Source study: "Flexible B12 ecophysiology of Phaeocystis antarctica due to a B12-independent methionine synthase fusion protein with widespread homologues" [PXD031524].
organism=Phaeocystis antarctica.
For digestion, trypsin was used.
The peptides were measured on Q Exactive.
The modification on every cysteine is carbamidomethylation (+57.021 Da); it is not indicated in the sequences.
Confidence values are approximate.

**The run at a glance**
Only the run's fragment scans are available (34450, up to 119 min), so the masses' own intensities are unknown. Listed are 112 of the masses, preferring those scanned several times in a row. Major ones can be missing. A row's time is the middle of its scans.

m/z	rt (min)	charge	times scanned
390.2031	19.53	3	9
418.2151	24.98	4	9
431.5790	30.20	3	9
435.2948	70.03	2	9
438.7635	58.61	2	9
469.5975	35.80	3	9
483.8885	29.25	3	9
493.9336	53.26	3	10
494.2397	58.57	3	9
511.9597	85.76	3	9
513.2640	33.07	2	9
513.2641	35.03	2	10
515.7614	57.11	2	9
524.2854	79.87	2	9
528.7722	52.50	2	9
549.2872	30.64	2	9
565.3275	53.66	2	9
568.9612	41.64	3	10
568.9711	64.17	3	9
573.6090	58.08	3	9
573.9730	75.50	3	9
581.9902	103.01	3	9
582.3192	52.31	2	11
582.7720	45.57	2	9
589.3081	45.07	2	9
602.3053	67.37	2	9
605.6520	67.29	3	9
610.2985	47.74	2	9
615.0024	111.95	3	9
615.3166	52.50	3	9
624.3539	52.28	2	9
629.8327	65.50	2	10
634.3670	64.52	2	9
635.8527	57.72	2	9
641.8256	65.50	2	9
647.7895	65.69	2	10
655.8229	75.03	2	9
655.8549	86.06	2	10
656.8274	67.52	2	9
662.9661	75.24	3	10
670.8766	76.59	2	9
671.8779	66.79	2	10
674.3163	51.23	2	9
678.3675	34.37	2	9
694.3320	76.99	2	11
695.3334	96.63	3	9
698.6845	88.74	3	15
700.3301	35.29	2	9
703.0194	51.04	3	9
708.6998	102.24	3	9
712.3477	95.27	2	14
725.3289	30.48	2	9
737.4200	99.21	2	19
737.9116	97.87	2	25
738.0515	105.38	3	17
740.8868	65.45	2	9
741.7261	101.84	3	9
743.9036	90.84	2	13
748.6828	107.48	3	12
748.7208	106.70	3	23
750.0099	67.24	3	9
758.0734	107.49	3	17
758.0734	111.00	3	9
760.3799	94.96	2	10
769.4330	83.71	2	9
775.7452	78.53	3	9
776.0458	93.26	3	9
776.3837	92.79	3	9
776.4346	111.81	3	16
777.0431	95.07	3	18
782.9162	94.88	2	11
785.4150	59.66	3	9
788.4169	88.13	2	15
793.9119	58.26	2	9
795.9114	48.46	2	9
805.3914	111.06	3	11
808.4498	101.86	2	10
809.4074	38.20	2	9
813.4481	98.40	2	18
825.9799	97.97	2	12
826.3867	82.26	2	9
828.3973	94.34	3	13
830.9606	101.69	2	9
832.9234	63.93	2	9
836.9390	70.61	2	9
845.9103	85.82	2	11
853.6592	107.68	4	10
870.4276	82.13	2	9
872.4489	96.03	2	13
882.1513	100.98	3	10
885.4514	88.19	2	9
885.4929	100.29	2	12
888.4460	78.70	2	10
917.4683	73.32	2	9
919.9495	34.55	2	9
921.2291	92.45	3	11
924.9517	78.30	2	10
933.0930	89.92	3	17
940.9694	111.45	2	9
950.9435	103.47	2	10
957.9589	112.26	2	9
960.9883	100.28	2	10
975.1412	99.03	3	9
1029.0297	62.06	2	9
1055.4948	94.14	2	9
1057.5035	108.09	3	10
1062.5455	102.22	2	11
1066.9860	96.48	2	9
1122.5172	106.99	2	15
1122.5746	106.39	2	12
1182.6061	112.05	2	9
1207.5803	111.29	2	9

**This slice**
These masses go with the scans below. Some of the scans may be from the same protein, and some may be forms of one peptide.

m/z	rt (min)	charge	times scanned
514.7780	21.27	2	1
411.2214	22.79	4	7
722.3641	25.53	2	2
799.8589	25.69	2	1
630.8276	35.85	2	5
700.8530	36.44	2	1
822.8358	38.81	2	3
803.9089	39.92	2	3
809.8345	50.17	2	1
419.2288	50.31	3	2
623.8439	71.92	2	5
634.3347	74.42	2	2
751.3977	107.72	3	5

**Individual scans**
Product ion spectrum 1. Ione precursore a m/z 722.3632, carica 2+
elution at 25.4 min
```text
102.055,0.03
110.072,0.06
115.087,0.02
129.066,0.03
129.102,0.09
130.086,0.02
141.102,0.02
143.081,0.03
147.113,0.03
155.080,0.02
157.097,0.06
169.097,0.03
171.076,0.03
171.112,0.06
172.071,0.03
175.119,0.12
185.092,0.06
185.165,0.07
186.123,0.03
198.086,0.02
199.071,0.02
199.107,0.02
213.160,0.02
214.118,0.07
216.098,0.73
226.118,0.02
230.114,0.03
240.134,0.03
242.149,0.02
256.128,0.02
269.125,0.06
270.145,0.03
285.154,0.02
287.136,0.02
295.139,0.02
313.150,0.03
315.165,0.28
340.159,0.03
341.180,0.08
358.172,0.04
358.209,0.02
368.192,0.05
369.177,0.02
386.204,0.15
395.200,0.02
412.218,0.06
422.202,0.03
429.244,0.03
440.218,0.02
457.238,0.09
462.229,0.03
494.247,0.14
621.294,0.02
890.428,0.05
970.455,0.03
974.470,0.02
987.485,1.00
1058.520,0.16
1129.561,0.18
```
Matches:
* TNVAAPGGTNVASER | 99%
Protein: Protein kinase domain-containing protein (PANT1444_LOCUS2814, A0A7S0E278)
Ions assigned: y_1+ at 175.119; y_4+ at 462.229; y_9+ at 890.428; y_10+ at 987.485; y_10++ at 494.247; y_11+ at 1058.520; y_12+ at 1129.561; b_2+ at 216.098; b_3+ at 315.165; b_4+ at 386.204; b_5+ at 457.238; y_2-NH3+ at 287.136; y_10-NH3+ at 970.455; b_2-H2O+ at 198.086; b_2-NH3+ at 199.071; b_4-H2O+ at 368.192; b_4-NH3+ at 369.177; b_5-NH3+ at 440.218; a_4+ at 358.209; a_5+ at 429.244; internal AA-CO at 115.087; internal AP-CO at 141.102; internal AA at 143.081; internal PG at 155.080; internal AP at 169.097; internal VA at 171.112; internal NV-CO at 186.123; internal NV at 214.118; internal APG at 226.118; internal AAP at 240.134; internal VAA at 242.149; internal NVA at 285.154; internal PGGT at 313.150; immonium E at 102.055

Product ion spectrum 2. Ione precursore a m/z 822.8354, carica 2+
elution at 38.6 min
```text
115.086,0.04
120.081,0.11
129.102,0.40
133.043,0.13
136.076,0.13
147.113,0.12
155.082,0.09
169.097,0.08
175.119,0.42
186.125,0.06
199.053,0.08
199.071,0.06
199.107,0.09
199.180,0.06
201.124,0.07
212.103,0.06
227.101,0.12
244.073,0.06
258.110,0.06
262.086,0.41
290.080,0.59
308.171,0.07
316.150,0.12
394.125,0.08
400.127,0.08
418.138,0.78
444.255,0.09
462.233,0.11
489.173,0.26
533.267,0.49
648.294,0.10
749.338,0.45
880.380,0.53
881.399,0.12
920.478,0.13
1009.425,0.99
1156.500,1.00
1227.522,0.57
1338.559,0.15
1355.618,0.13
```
Matches:
* CEQAFEMTDASAER | 99%
Protein: aconitate hydratase (PANT1444_LOCUS17584, A0A7S0HWX6)
Ions assigned: y_1+ at 175.119; y_4+ at 462.233; y_5+ at 533.267; y_6+ at 648.294; y_7+ at 749.338; y_8+ at 880.380; y_9+ at 1009.425; y_10+ at 1156.500; y_11+ at 1227.522; b_2+ at 290.080; b_3+ at 418.138; b_4+ at 489.173; y_12-NH3+ at 1338.559; b_3-H2O+ at 400.127; a_1+ at 133.043; a_2+ at 262.086; internal EQ at 258.110; immonium F at 120.081

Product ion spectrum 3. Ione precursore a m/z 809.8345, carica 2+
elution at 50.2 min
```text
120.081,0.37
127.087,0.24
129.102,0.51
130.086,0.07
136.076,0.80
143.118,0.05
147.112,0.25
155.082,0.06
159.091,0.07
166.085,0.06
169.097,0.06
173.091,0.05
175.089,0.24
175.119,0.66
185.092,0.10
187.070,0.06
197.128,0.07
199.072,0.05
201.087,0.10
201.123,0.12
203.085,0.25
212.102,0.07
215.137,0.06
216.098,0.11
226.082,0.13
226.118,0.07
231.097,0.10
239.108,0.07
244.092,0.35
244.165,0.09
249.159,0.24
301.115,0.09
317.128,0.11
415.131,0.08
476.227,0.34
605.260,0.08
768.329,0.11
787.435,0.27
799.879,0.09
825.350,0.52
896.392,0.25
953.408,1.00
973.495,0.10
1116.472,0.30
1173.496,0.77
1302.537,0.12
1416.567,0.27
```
Matches:
* AMNEGYGAGYEWDR | 99%
Protein: Folate receptor-like domain-containing protein (PANT1444_LOCUS19180, A0A7S0I134)
Ions assigned: y_1+ at 175.119; y_3+ at 476.227; y_4+ at 605.260; y_5+ at 768.329; y_6+ at 825.350; y_7+ at 896.392; y_8+ at 953.408; y_9+ at 1116.472; y_10+ at 1173.496; y_11+ at 1302.537; y_12+ at 1416.567; b_2+ at 203.085; b_3+ at 317.128; a_2+ at 175.089; internal EG at 187.070; internal NE-CO at 216.098; internal NE-H2O at 226.082; internal NE at 244.092; internal NEG at 301.115; immonium Y at 136.076; immonium W at 159.091

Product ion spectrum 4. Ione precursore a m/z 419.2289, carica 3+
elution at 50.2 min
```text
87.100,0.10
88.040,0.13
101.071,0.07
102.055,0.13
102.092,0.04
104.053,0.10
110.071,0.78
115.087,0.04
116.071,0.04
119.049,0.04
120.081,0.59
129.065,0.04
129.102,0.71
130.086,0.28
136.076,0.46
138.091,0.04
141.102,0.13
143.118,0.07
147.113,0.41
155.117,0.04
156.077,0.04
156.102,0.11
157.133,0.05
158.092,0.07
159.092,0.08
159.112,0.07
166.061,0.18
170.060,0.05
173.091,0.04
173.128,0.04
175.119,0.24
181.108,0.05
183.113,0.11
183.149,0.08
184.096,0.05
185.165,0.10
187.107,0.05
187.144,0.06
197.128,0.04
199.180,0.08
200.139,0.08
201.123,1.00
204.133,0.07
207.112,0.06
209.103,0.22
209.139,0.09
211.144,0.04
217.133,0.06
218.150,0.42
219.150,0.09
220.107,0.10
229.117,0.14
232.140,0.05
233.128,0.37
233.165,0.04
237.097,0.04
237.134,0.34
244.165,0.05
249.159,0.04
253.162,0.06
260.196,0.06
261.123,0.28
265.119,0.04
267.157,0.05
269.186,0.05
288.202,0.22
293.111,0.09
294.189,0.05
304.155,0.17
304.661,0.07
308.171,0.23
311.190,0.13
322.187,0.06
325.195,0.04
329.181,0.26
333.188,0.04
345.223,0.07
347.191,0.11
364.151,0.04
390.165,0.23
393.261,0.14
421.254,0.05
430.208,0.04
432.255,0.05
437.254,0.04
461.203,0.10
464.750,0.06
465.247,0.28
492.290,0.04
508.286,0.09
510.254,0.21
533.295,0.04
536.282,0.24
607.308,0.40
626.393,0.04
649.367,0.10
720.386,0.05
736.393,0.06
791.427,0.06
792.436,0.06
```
Matches:
* DLVHAIPYEAK | 99%
Protein: aconitate hydratase (PANT1444_LOCUS17584, A0A7S0HWX6)
Ions assigned: y_1+ at 147.113; y_2+ at 218.150; y_3+ at 347.191; y_4+ at 510.254; y_5+ at 607.308; y_5++ at 304.155; y_6+ at 720.386; y_7+ at 791.427; y_8++ at 464.750; b_2+ at 229.117; b_4+ at 465.247; b_4++ at 233.128; b_5+ at 536.282; b_6+ at 649.367; y_1-H2O+ at 129.102; y_1-NH3+ at 130.086; y_2-H2O+ at 200.139; y_3-H2O+ at 329.181; a_1+ at 88.040; a_2+ at 201.123; a_5+ at 508.286; internal HA-CO at 181.108; internal IP-CO at 183.149; internal HA at 209.103; internal VH-CO at 209.139; internal IP at 211.144; internal VH at 237.134; internal PY at 261.123; internal YE-CO at 265.119; internal YE at 293.111; internal VHA at 308.171; internal HAI at 322.187; internal YEA at 364.151; internal PYE at 390.165; internal LVHA at 421.254; internal PYEA at 461.203; immonium E at 102.055; immonium H at 110.071; immonium Y at 136.076

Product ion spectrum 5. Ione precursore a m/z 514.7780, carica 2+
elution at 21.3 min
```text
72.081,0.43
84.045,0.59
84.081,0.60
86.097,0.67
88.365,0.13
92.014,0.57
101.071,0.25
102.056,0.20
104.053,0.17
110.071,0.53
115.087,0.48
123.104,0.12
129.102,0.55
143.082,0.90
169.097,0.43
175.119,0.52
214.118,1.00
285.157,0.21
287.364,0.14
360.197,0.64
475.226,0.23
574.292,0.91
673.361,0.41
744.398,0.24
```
Matches:
* AAAAAVGAAAER | 99%
Protein: Uncharacterized protein (PANT1444_LOCUS20712, A0A7S0I4Z1)
Ions assigned: y_1+ at 175.119; y_6+ at 574.292; y_7+ at 673.361; y_8+ at 744.398; b_2+ at 143.082; b_3+ at 214.118; b_4+ at 285.157; a_2+ at 115.087; immonium V at 72.081; immonium E-H2O at 84.045; immonium E at 102.056

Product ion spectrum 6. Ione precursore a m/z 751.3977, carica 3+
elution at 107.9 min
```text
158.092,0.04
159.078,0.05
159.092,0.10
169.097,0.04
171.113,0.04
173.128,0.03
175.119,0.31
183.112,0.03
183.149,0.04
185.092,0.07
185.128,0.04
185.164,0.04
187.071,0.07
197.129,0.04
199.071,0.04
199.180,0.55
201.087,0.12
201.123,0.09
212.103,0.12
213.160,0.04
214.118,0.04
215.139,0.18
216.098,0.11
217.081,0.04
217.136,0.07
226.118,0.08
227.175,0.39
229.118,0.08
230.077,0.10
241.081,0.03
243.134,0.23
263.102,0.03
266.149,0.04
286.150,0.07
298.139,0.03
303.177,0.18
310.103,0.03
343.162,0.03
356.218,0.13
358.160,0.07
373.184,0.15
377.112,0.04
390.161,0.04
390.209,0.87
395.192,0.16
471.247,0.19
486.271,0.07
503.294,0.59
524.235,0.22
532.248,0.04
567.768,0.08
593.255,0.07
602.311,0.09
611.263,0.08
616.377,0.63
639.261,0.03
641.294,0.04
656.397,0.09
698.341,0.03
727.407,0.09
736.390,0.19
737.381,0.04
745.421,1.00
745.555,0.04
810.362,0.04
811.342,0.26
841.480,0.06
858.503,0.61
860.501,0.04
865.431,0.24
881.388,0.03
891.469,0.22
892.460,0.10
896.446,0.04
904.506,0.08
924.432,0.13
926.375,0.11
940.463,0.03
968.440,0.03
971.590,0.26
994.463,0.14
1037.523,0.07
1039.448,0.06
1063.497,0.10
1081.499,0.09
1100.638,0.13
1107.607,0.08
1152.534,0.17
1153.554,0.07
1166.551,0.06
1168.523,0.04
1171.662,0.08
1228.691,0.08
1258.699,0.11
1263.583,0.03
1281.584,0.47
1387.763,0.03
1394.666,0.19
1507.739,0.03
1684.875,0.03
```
Matches:
* LLEDPPAEESAELLELLSQR | 99%
Protein: aconitate hydratase (PANT1444_LOCUS17584, A0A7S0HWX6)
Ions assigned: y_1+ at 175.119; y_2+ at 303.177; y_3+ at 390.209; y_4+ at 503.294; y_5+ at 616.377; y_6+ at 745.421; y_7+ at 858.503; y_8+ at 971.590; y_9+ at 1100.638; y_10+ at 1171.662; y_11+ at 1258.699; y_15+ at 1684.875; y_16++ at 891.469; b_2+ at 227.175; b_3+ at 356.218; b_4+ at 471.247; b_7+ at 736.390; b_8+ at 865.431; b_10+ at 1081.499; b_11+ at 1152.534; b_12+ at 1281.584; b_13+ at 1394.666; b_14+ at 1507.739; y_1-NH3+ at 158.092; y_2-NH3+ at 286.150; y_3-NH3+ at 373.184; y_4-NH3+ at 486.271; y_6-H2O+ at 727.407; y_7-NH3+ at 841.480; y_17-NH3++ at 940.463; b_10-H2O+ at 1063.497; b_12-H2O+ at 1263.583; a_2+ at 199.180; internal SA at 159.078; internal PA at 169.097; internal LS-CO at 173.128; internal LS-H2O at 183.112; internal ES-H2O at 199.071; internal AE at 201.087; internal LS at 201.123; internal LE-CO at 215.139; internal SQ at 216.098; internal ES at 217.081; internal LE at 243.134; internal PPA at 266.149; internal PAE at 298.139; internal LED at 358.160; internal PPAE at 395.192; internal PPAEE at 524.235; internal PPAEES at 611.263

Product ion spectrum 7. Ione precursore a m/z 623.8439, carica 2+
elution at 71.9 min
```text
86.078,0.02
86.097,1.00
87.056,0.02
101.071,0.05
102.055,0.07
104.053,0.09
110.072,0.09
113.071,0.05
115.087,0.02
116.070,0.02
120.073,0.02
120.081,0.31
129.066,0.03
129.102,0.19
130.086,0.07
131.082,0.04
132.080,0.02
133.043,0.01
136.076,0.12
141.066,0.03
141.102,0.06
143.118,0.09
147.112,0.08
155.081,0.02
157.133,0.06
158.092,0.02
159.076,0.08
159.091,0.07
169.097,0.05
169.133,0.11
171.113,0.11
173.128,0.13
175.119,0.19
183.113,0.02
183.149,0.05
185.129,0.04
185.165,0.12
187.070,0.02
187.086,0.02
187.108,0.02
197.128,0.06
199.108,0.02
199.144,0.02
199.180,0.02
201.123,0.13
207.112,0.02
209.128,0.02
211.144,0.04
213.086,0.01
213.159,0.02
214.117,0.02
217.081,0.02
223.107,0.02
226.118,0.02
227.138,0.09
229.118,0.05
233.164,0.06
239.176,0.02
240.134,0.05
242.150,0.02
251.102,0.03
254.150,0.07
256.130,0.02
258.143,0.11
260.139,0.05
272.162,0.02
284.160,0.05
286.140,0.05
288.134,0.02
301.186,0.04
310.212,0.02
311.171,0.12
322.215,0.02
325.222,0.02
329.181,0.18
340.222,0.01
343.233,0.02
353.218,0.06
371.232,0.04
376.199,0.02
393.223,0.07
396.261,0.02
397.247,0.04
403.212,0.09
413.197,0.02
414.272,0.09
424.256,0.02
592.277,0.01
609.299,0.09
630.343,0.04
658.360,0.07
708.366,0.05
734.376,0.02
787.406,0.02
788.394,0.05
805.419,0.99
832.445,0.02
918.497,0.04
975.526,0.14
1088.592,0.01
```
Matches:
* ASLGLPVSEAFR | 99%
Protein: aconitate hydratase (PANT1444_LOCUS17584, A0A7S0HWX6)
Ions assigned: y_1+ at 175.119; y_3+ at 393.223; y_5+ at 609.299; y_6+ at 708.366; y_7+ at 805.419; y_7++ at 403.212; y_8+ at 918.497; y_9+ at 975.526; b_2+ at 159.076; b_3+ at 272.162; b_4+ at 329.181; y_1-NH3+ at 158.092; y_3-NH3+ at 376.199; y_5-NH3+ at 592.277; y_7-H2O+ at 787.406; y_7-NH3+ at 788.394; b_2-H2O+ at 141.066; b_3-H2O+ at 254.150; b_4-H2O+ at 311.171; b_5-H2O+ at 424.256; a_2+ at 131.082; a_4+ at 301.186; internal LG-CO at 143.118; internal VS-H2O at 169.097; internal PV-CO at 169.133; internal LG at 171.113; internal SL-CO at 173.128; internal SL-H2O at 183.113; internal LP-CO at 183.149; internal VS at 187.108; internal PV at 197.128; internal SL at 201.123; internal LP at 211.144; internal SE at 217.081; internal SLG-H2O at 240.134; internal SLG at 258.143; internal PVS at 284.160; internal LPV at 310.212; internal LPVS at 397.247; immonium L/I at 86.097; immonium E at 102.055; immonium F at 120.081

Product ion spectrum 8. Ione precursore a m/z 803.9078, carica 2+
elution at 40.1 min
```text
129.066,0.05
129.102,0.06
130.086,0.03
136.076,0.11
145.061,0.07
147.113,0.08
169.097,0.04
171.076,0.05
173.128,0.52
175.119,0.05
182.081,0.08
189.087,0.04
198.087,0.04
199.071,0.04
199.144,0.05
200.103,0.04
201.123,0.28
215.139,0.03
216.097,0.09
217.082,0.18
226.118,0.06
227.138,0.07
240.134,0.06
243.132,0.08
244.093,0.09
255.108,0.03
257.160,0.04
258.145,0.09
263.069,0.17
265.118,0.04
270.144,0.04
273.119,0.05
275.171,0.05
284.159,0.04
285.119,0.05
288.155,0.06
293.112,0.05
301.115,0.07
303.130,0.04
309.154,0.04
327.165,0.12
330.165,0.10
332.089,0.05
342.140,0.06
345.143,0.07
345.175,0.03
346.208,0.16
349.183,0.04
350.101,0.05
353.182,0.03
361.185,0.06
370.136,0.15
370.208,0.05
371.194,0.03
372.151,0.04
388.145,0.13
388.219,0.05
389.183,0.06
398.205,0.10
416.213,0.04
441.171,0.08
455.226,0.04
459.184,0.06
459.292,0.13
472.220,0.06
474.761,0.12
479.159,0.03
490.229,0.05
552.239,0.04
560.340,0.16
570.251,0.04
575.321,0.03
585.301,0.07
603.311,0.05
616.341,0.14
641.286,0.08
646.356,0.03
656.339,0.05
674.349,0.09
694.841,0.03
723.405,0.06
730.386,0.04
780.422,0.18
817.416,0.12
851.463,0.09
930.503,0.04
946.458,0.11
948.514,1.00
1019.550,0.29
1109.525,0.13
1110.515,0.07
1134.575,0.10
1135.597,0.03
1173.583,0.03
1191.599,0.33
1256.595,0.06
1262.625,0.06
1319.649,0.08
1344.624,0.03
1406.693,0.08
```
Matches:
* SLSGAGDAPAGYTLAQK | 99%
Protein: aconitate hydratase (PANT1444_LOCUS17584, A0A7S0HWX6)
Ions assigned: y_1+ at 147.113; y_2+ at 275.171; y_3+ at 346.208; y_4+ at 459.292; y_5+ at 560.340; y_6+ at 723.405; y_7+ at 780.422; y_8+ at 851.463; y_9+ at 948.514; y_9++ at 474.761; y_10+ at 1019.550; y_11+ at 1134.575; y_12+ at 1191.599; y_13+ at 1262.625; y_14+ at 1319.649; y_15+ at 1406.693; b_2+ at 201.123; b_3+ at 288.155; b_4+ at 345.175; b_5+ at 416.213; y_1-H2O+ at 129.102; y_1-NH3+ at 130.086; y_2-H2O+ at 257.160; y_2-NH3+ at 258.145; y_9-H2O+ at 930.503; y_12-H2O+ at 1173.583; y_15-H2O++ at 694.841; b_3-H2O+ at 270.144; b_4-H2O+ at 327.165; b_5-H2O+ at 398.205; b_6-H2O+ at 455.226; b_7-H2O+ at 570.251; b_8-H2O+ at 641.286; a_2+ at 173.128; a_5+ at 388.219; internal GA at 129.066; internal SG at 145.061; internal AP at 169.097; internal SGA-H2O at 198.087; internal AQ at 200.103; internal TL at 215.139; internal SGA at 216.097; internal PAG at 226.118; internal APA at 240.134; internal AGD at 244.093; internal YT at 265.118; internal SGAG at 273.119; internal GAGD at 301.115; internal PAGY at 389.183; internal PAGYT at 490.229; internal PAGYTL at 603.311; immonium Y at 136.076
Likely co-fragmented peptide: M[Oxidation]DSFYESNPGLSSR/2 at m/z 803.34, with y_1+ at 175.119; b_2+ at 263.069; y_3+ at 349.183; b_3+ at 350.101; y_6+ at 616.341; y_7+ at 730.386; y_8+ at 817.416; y_9+ at 946.458; y_10+ at 1109.525; y_11+ at 1256.595

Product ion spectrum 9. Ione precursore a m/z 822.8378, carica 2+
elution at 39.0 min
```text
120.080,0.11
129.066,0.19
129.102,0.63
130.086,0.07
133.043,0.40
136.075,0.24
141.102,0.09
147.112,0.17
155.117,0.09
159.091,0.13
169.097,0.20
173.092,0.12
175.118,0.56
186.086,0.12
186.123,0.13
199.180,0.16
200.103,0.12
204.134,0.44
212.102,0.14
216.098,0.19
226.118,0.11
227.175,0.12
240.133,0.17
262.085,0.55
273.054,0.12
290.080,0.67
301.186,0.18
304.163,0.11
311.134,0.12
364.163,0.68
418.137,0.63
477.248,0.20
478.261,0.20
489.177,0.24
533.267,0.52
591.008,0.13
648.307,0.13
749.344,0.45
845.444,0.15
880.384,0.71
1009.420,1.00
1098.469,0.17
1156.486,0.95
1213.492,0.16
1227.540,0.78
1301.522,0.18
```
The same precursor as scan 2 and at about the same time. Shared peaks include that scan's y_1+, y_5+, y_6+, y_7+, y_8+, y_9+, y_10+ and y_11+.
Matches:
* CEQAFEMTDASAER | 99%
Protein: aconitate hydratase (PANT1444_LOCUS17584, A0A7S0HWX6)
Ions assigned: y_1+ at 175.118; y_2+ at 304.163; y_5+ at 533.267; y_6+ at 648.307; y_7+ at 749.344; y_8+ at 880.384; y_9+ at 1009.420; y_10+ at 1156.486; y_11+ at 1227.540; b_2+ at 290.080; b_3+ at 418.137; b_4+ at 489.177; a_1+ at 133.043; a_2+ at 262.085; internal QA at 200.103; immonium F at 120.080

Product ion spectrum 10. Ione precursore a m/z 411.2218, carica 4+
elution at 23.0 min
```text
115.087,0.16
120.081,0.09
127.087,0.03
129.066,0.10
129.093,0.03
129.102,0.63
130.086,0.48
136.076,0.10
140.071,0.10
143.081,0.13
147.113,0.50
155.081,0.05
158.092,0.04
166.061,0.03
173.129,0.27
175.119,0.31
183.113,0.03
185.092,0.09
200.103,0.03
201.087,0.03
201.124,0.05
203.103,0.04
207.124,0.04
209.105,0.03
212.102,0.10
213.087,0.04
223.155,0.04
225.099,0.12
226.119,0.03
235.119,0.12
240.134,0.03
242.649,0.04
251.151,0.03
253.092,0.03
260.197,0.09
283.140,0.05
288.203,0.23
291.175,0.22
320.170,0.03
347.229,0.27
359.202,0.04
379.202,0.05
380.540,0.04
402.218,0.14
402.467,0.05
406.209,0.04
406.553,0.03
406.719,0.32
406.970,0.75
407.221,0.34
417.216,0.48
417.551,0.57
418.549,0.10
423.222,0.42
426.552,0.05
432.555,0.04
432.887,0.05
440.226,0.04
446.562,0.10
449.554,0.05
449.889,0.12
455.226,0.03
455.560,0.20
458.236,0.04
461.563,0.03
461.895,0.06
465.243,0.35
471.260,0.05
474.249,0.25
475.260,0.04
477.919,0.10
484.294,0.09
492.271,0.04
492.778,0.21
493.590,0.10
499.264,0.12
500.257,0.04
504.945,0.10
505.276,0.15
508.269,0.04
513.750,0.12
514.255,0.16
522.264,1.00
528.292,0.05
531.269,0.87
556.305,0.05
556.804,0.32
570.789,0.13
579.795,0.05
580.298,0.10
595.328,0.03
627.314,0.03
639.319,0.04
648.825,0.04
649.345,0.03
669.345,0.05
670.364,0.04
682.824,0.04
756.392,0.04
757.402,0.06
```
Matches: not identified

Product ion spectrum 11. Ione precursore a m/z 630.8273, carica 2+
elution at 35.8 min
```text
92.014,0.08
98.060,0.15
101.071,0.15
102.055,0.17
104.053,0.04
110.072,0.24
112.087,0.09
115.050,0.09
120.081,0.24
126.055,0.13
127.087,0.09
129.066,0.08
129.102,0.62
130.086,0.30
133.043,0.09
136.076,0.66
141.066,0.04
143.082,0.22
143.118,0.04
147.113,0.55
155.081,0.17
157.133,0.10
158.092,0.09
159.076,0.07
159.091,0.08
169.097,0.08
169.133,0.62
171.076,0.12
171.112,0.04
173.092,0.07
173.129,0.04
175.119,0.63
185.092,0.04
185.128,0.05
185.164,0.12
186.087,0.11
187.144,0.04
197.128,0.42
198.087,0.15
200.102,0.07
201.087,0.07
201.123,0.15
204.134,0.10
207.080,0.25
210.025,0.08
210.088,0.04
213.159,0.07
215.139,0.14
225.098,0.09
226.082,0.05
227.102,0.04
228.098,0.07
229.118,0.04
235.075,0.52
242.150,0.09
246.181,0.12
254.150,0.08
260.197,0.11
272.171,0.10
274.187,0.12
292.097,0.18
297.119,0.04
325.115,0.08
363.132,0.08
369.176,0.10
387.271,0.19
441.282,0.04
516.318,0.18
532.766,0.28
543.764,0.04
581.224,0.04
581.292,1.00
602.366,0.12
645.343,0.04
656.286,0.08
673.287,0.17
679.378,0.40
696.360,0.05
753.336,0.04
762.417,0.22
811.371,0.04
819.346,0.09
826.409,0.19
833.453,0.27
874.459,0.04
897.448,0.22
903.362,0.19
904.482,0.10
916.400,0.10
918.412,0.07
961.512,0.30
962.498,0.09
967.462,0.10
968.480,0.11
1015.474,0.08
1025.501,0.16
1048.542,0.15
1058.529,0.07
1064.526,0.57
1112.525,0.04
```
Matches:
* VPPGVDESAYVK | 99%
Protein: aconitate hydratase (PANT1444_LOCUS17584, A0A7S0HWX6)
Ions assigned: y_1+ at 147.113; y_2+ at 246.181; y_6+ at 696.360; y_10+ at 1064.526; y_10++ at 532.766; y_11++ at 581.292; b_2+ at 197.128; b_10+ at 1015.474; y_1-H2O+ at 129.102; y_1-NH3+ at 130.086; a_2+ at 169.133; internal PGV at 254.150; internal PGVD at 369.176; immonium E at 102.055; immonium Y at 136.076
Likely co-fragmented peptide: M[Oxidation]SGAAM[Oxidation]YELVR/2 at m/z 630.29, with y_1+ at 175.119; b_2+ at 235.075; y_2+ at 274.187; b_3+ at 292.097; b_4+ at 363.132; y_3+ at 387.271; y_5+ at 679.378; y_6+ at 826.409; y_7+ at 897.448; y_8+ at 968.480; y_9+ at 1025.501

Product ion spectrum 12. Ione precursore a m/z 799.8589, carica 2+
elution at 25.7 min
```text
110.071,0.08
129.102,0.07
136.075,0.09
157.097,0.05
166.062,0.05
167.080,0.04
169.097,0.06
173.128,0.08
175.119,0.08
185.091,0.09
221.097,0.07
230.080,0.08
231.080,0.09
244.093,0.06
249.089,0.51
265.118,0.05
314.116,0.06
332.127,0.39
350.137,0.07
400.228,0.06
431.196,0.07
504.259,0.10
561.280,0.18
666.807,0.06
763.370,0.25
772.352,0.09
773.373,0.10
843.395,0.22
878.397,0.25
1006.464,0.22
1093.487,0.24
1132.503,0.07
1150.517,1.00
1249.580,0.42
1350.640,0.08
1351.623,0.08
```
Matches:
* M[Oxidation]TTVGSQDTTGPMTR | 99%
Protein: aconitate hydratase (PANT1444_LOCUS17584, A0A7S0HWX6)
Ions assigned: y_1+ at 175.119; y_4+ at 504.259; y_5+ at 561.280; y_7+ at 763.370; y_8+ at 878.397; y_9+ at 1006.464; y_10+ at 1093.487; y_11+ at 1150.517; y_12+ at 1249.580; y_13+ at 1350.640; b_2+ at 249.089; b_3+ at 350.137; y_11-H2O+ at 1132.503; y_13-H2O++ at 666.807; b_2-CH4SO+ at 185.091; b_2-H2O+ at 231.080; b_3-H2O+ at 332.127; b_4-H2O+ at 431.196; a_2+ at 221.097; internal VG-CO at 129.102; internal VG at 157.097; internal QD at 244.093

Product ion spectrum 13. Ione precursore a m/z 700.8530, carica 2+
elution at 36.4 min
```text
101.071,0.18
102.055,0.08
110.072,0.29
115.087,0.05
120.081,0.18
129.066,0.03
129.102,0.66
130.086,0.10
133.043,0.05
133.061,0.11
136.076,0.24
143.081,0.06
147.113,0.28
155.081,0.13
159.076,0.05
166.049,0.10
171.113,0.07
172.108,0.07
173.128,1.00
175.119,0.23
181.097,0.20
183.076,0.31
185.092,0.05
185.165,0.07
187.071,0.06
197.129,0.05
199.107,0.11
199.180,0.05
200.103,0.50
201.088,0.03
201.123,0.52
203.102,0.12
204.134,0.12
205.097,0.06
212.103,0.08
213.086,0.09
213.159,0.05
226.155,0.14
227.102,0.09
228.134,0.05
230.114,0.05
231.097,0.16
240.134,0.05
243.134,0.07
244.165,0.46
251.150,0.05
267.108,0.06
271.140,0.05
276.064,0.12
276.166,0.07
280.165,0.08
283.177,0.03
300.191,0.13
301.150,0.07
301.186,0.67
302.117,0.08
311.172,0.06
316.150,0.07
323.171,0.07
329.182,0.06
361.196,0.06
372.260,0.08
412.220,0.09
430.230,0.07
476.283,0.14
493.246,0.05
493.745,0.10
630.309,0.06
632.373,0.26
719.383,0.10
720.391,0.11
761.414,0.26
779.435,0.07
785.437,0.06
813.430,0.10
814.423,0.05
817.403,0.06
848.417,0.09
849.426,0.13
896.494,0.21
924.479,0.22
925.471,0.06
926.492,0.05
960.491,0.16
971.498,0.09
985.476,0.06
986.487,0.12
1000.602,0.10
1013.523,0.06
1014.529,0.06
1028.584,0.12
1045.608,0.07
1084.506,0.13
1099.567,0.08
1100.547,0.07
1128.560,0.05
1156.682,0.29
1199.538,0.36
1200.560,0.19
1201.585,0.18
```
Matches:
* AQTEGELELEPGK | 90%
Protein: DUF4399 domain-containing protein (PANT1444_LOCUS18230, A0A7S0HYU8)
Ions assigned: y_1+ at 147.113; y_2+ at 204.134; y_3+ at 301.186; y_4+ at 430.230; y_7+ at 785.437; y_9+ at 971.498; y_10+ at 1100.547; y_11+ at 1201.585; b_2+ at 200.103; b_3+ at 301.150; y_1-H2O+ at 129.102; y_1-NH3+ at 130.086; y_3-H2O+ at 283.177; y_4-H2O+ at 412.220; b_2-NH3+ at 183.076; a_2+ at 172.108; immonium Q at 101.071; immonium E at 102.055
Likely co-fragmented peptide: TVDCYEGVTVTR/2 at m/z 700.33, with y_1+ at 175.119; b_2+ at 201.123; y_2+ at 276.166; b_3+ at 316.150; y_4+ at 476.283; y_6+ at 632.373; y_7+ at 761.414; y_8+ at 924.479; y_9+ at 1084.506; y_10+ at 1199.538

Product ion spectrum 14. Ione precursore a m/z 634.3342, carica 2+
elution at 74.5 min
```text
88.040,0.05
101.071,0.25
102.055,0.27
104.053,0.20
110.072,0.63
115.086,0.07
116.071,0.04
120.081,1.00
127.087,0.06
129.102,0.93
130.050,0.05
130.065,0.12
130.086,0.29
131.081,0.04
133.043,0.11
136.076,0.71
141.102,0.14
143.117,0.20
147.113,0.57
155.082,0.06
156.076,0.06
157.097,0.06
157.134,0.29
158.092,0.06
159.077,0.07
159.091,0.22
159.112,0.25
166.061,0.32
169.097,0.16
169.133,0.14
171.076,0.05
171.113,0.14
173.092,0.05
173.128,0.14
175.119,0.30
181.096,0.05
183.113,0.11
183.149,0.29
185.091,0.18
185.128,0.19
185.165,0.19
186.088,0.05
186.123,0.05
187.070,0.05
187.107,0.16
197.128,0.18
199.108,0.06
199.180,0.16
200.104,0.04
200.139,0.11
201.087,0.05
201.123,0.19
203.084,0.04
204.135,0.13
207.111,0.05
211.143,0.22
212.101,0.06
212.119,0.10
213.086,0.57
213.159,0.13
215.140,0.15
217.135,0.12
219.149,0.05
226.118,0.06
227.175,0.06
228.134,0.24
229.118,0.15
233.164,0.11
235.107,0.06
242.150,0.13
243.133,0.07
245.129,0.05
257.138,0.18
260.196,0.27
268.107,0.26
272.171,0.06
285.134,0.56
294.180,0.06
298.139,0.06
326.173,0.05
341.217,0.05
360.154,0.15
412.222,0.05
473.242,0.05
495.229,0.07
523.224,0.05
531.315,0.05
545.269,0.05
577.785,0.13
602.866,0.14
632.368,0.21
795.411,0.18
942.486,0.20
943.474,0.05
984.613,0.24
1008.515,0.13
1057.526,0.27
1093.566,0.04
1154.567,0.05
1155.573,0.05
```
Matches:
* LPDFYTGVDLK | 99%
Protein: NADH:quinone oxidoreductase/Mrp antiporter transmembrane domain-containing protein (PANT1444_LOCUS1228, A0A7S0HC62)
Ions assigned: y_1+ at 147.113; y_2+ at 260.196; y_5+ at 531.315; y_6+ at 632.368; y_7+ at 795.411; y_8+ at 942.486; y_9+ at 1057.526; y_10+ at 1154.567; y_10++ at 577.785; b_2+ at 211.143; b_3+ at 326.173; b_4+ at 473.242; y_1-H2O+ at 129.102; y_1-NH3+ at 130.086; a_2+ at 183.149; internal PDF at 360.154; immonium D at 88.040; immonium F at 120.081; immonium Y at 136.076; y_10+ isotope at 1155.573

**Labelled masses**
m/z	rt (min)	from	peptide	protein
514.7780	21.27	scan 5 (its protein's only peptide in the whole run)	AAAAAVGAAAER	Uncharacterized protein (A0A7S0I4Z1) (rests on one peptide)
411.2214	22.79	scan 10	unknown	-
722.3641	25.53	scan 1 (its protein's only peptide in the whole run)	TNVAAPGGTNVASER	Protein kinase domain-containing protein (A0A7S0E278) (rests on one peptide)
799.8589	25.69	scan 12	M[Oxidation]TTVGSQDTTGPMTR	aconitate hydratase (A0A7S0HWX6)
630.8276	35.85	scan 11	VPPGVDESAYVK	aconitate hydratase (A0A7S0HWX6)
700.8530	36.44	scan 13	AQTEGELELEPGK	DUF4399 domain-containing protein (A0A7S0HYU8)
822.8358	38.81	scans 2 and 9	CEQAFEMTDASAER	aconitate hydratase (A0A7S0HWX6)
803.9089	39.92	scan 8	SLSGAGDAPAGYTLAQK	aconitate hydratase (A0A7S0HWX6)
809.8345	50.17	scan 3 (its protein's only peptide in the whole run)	AMNEGYGAGYEWDR	Folate receptor-like domain-containing protein (A0A7S0I134) (rests on one peptide)
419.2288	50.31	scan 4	DLVHAIPYEAK	aconitate hydratase (A0A7S0HWX6)
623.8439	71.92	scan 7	ASLGLPVSEAFR	aconitate hydratase (A0A7S0HWX6)
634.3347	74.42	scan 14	LPDFYTGVDLK	NADH:quinone oxidoreductase/Mrp antiporter transmembrane domain-containing protein (A0A7S0HC62)
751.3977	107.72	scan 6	LLEDPPAEESAELLELLSQR	aconitate hydratase (A0A7S0HWX6)

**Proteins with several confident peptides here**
- Scans 2, 4, 6, 7, 8, 9, 11 and 12: 7 peptides of aconitate hydratase (PANT1444_LOCUS17584, A0A7S0HWX6). These scans cover residues 72-103, 391-419, 443-457, 583-593 and 624-637 of its 672 residues.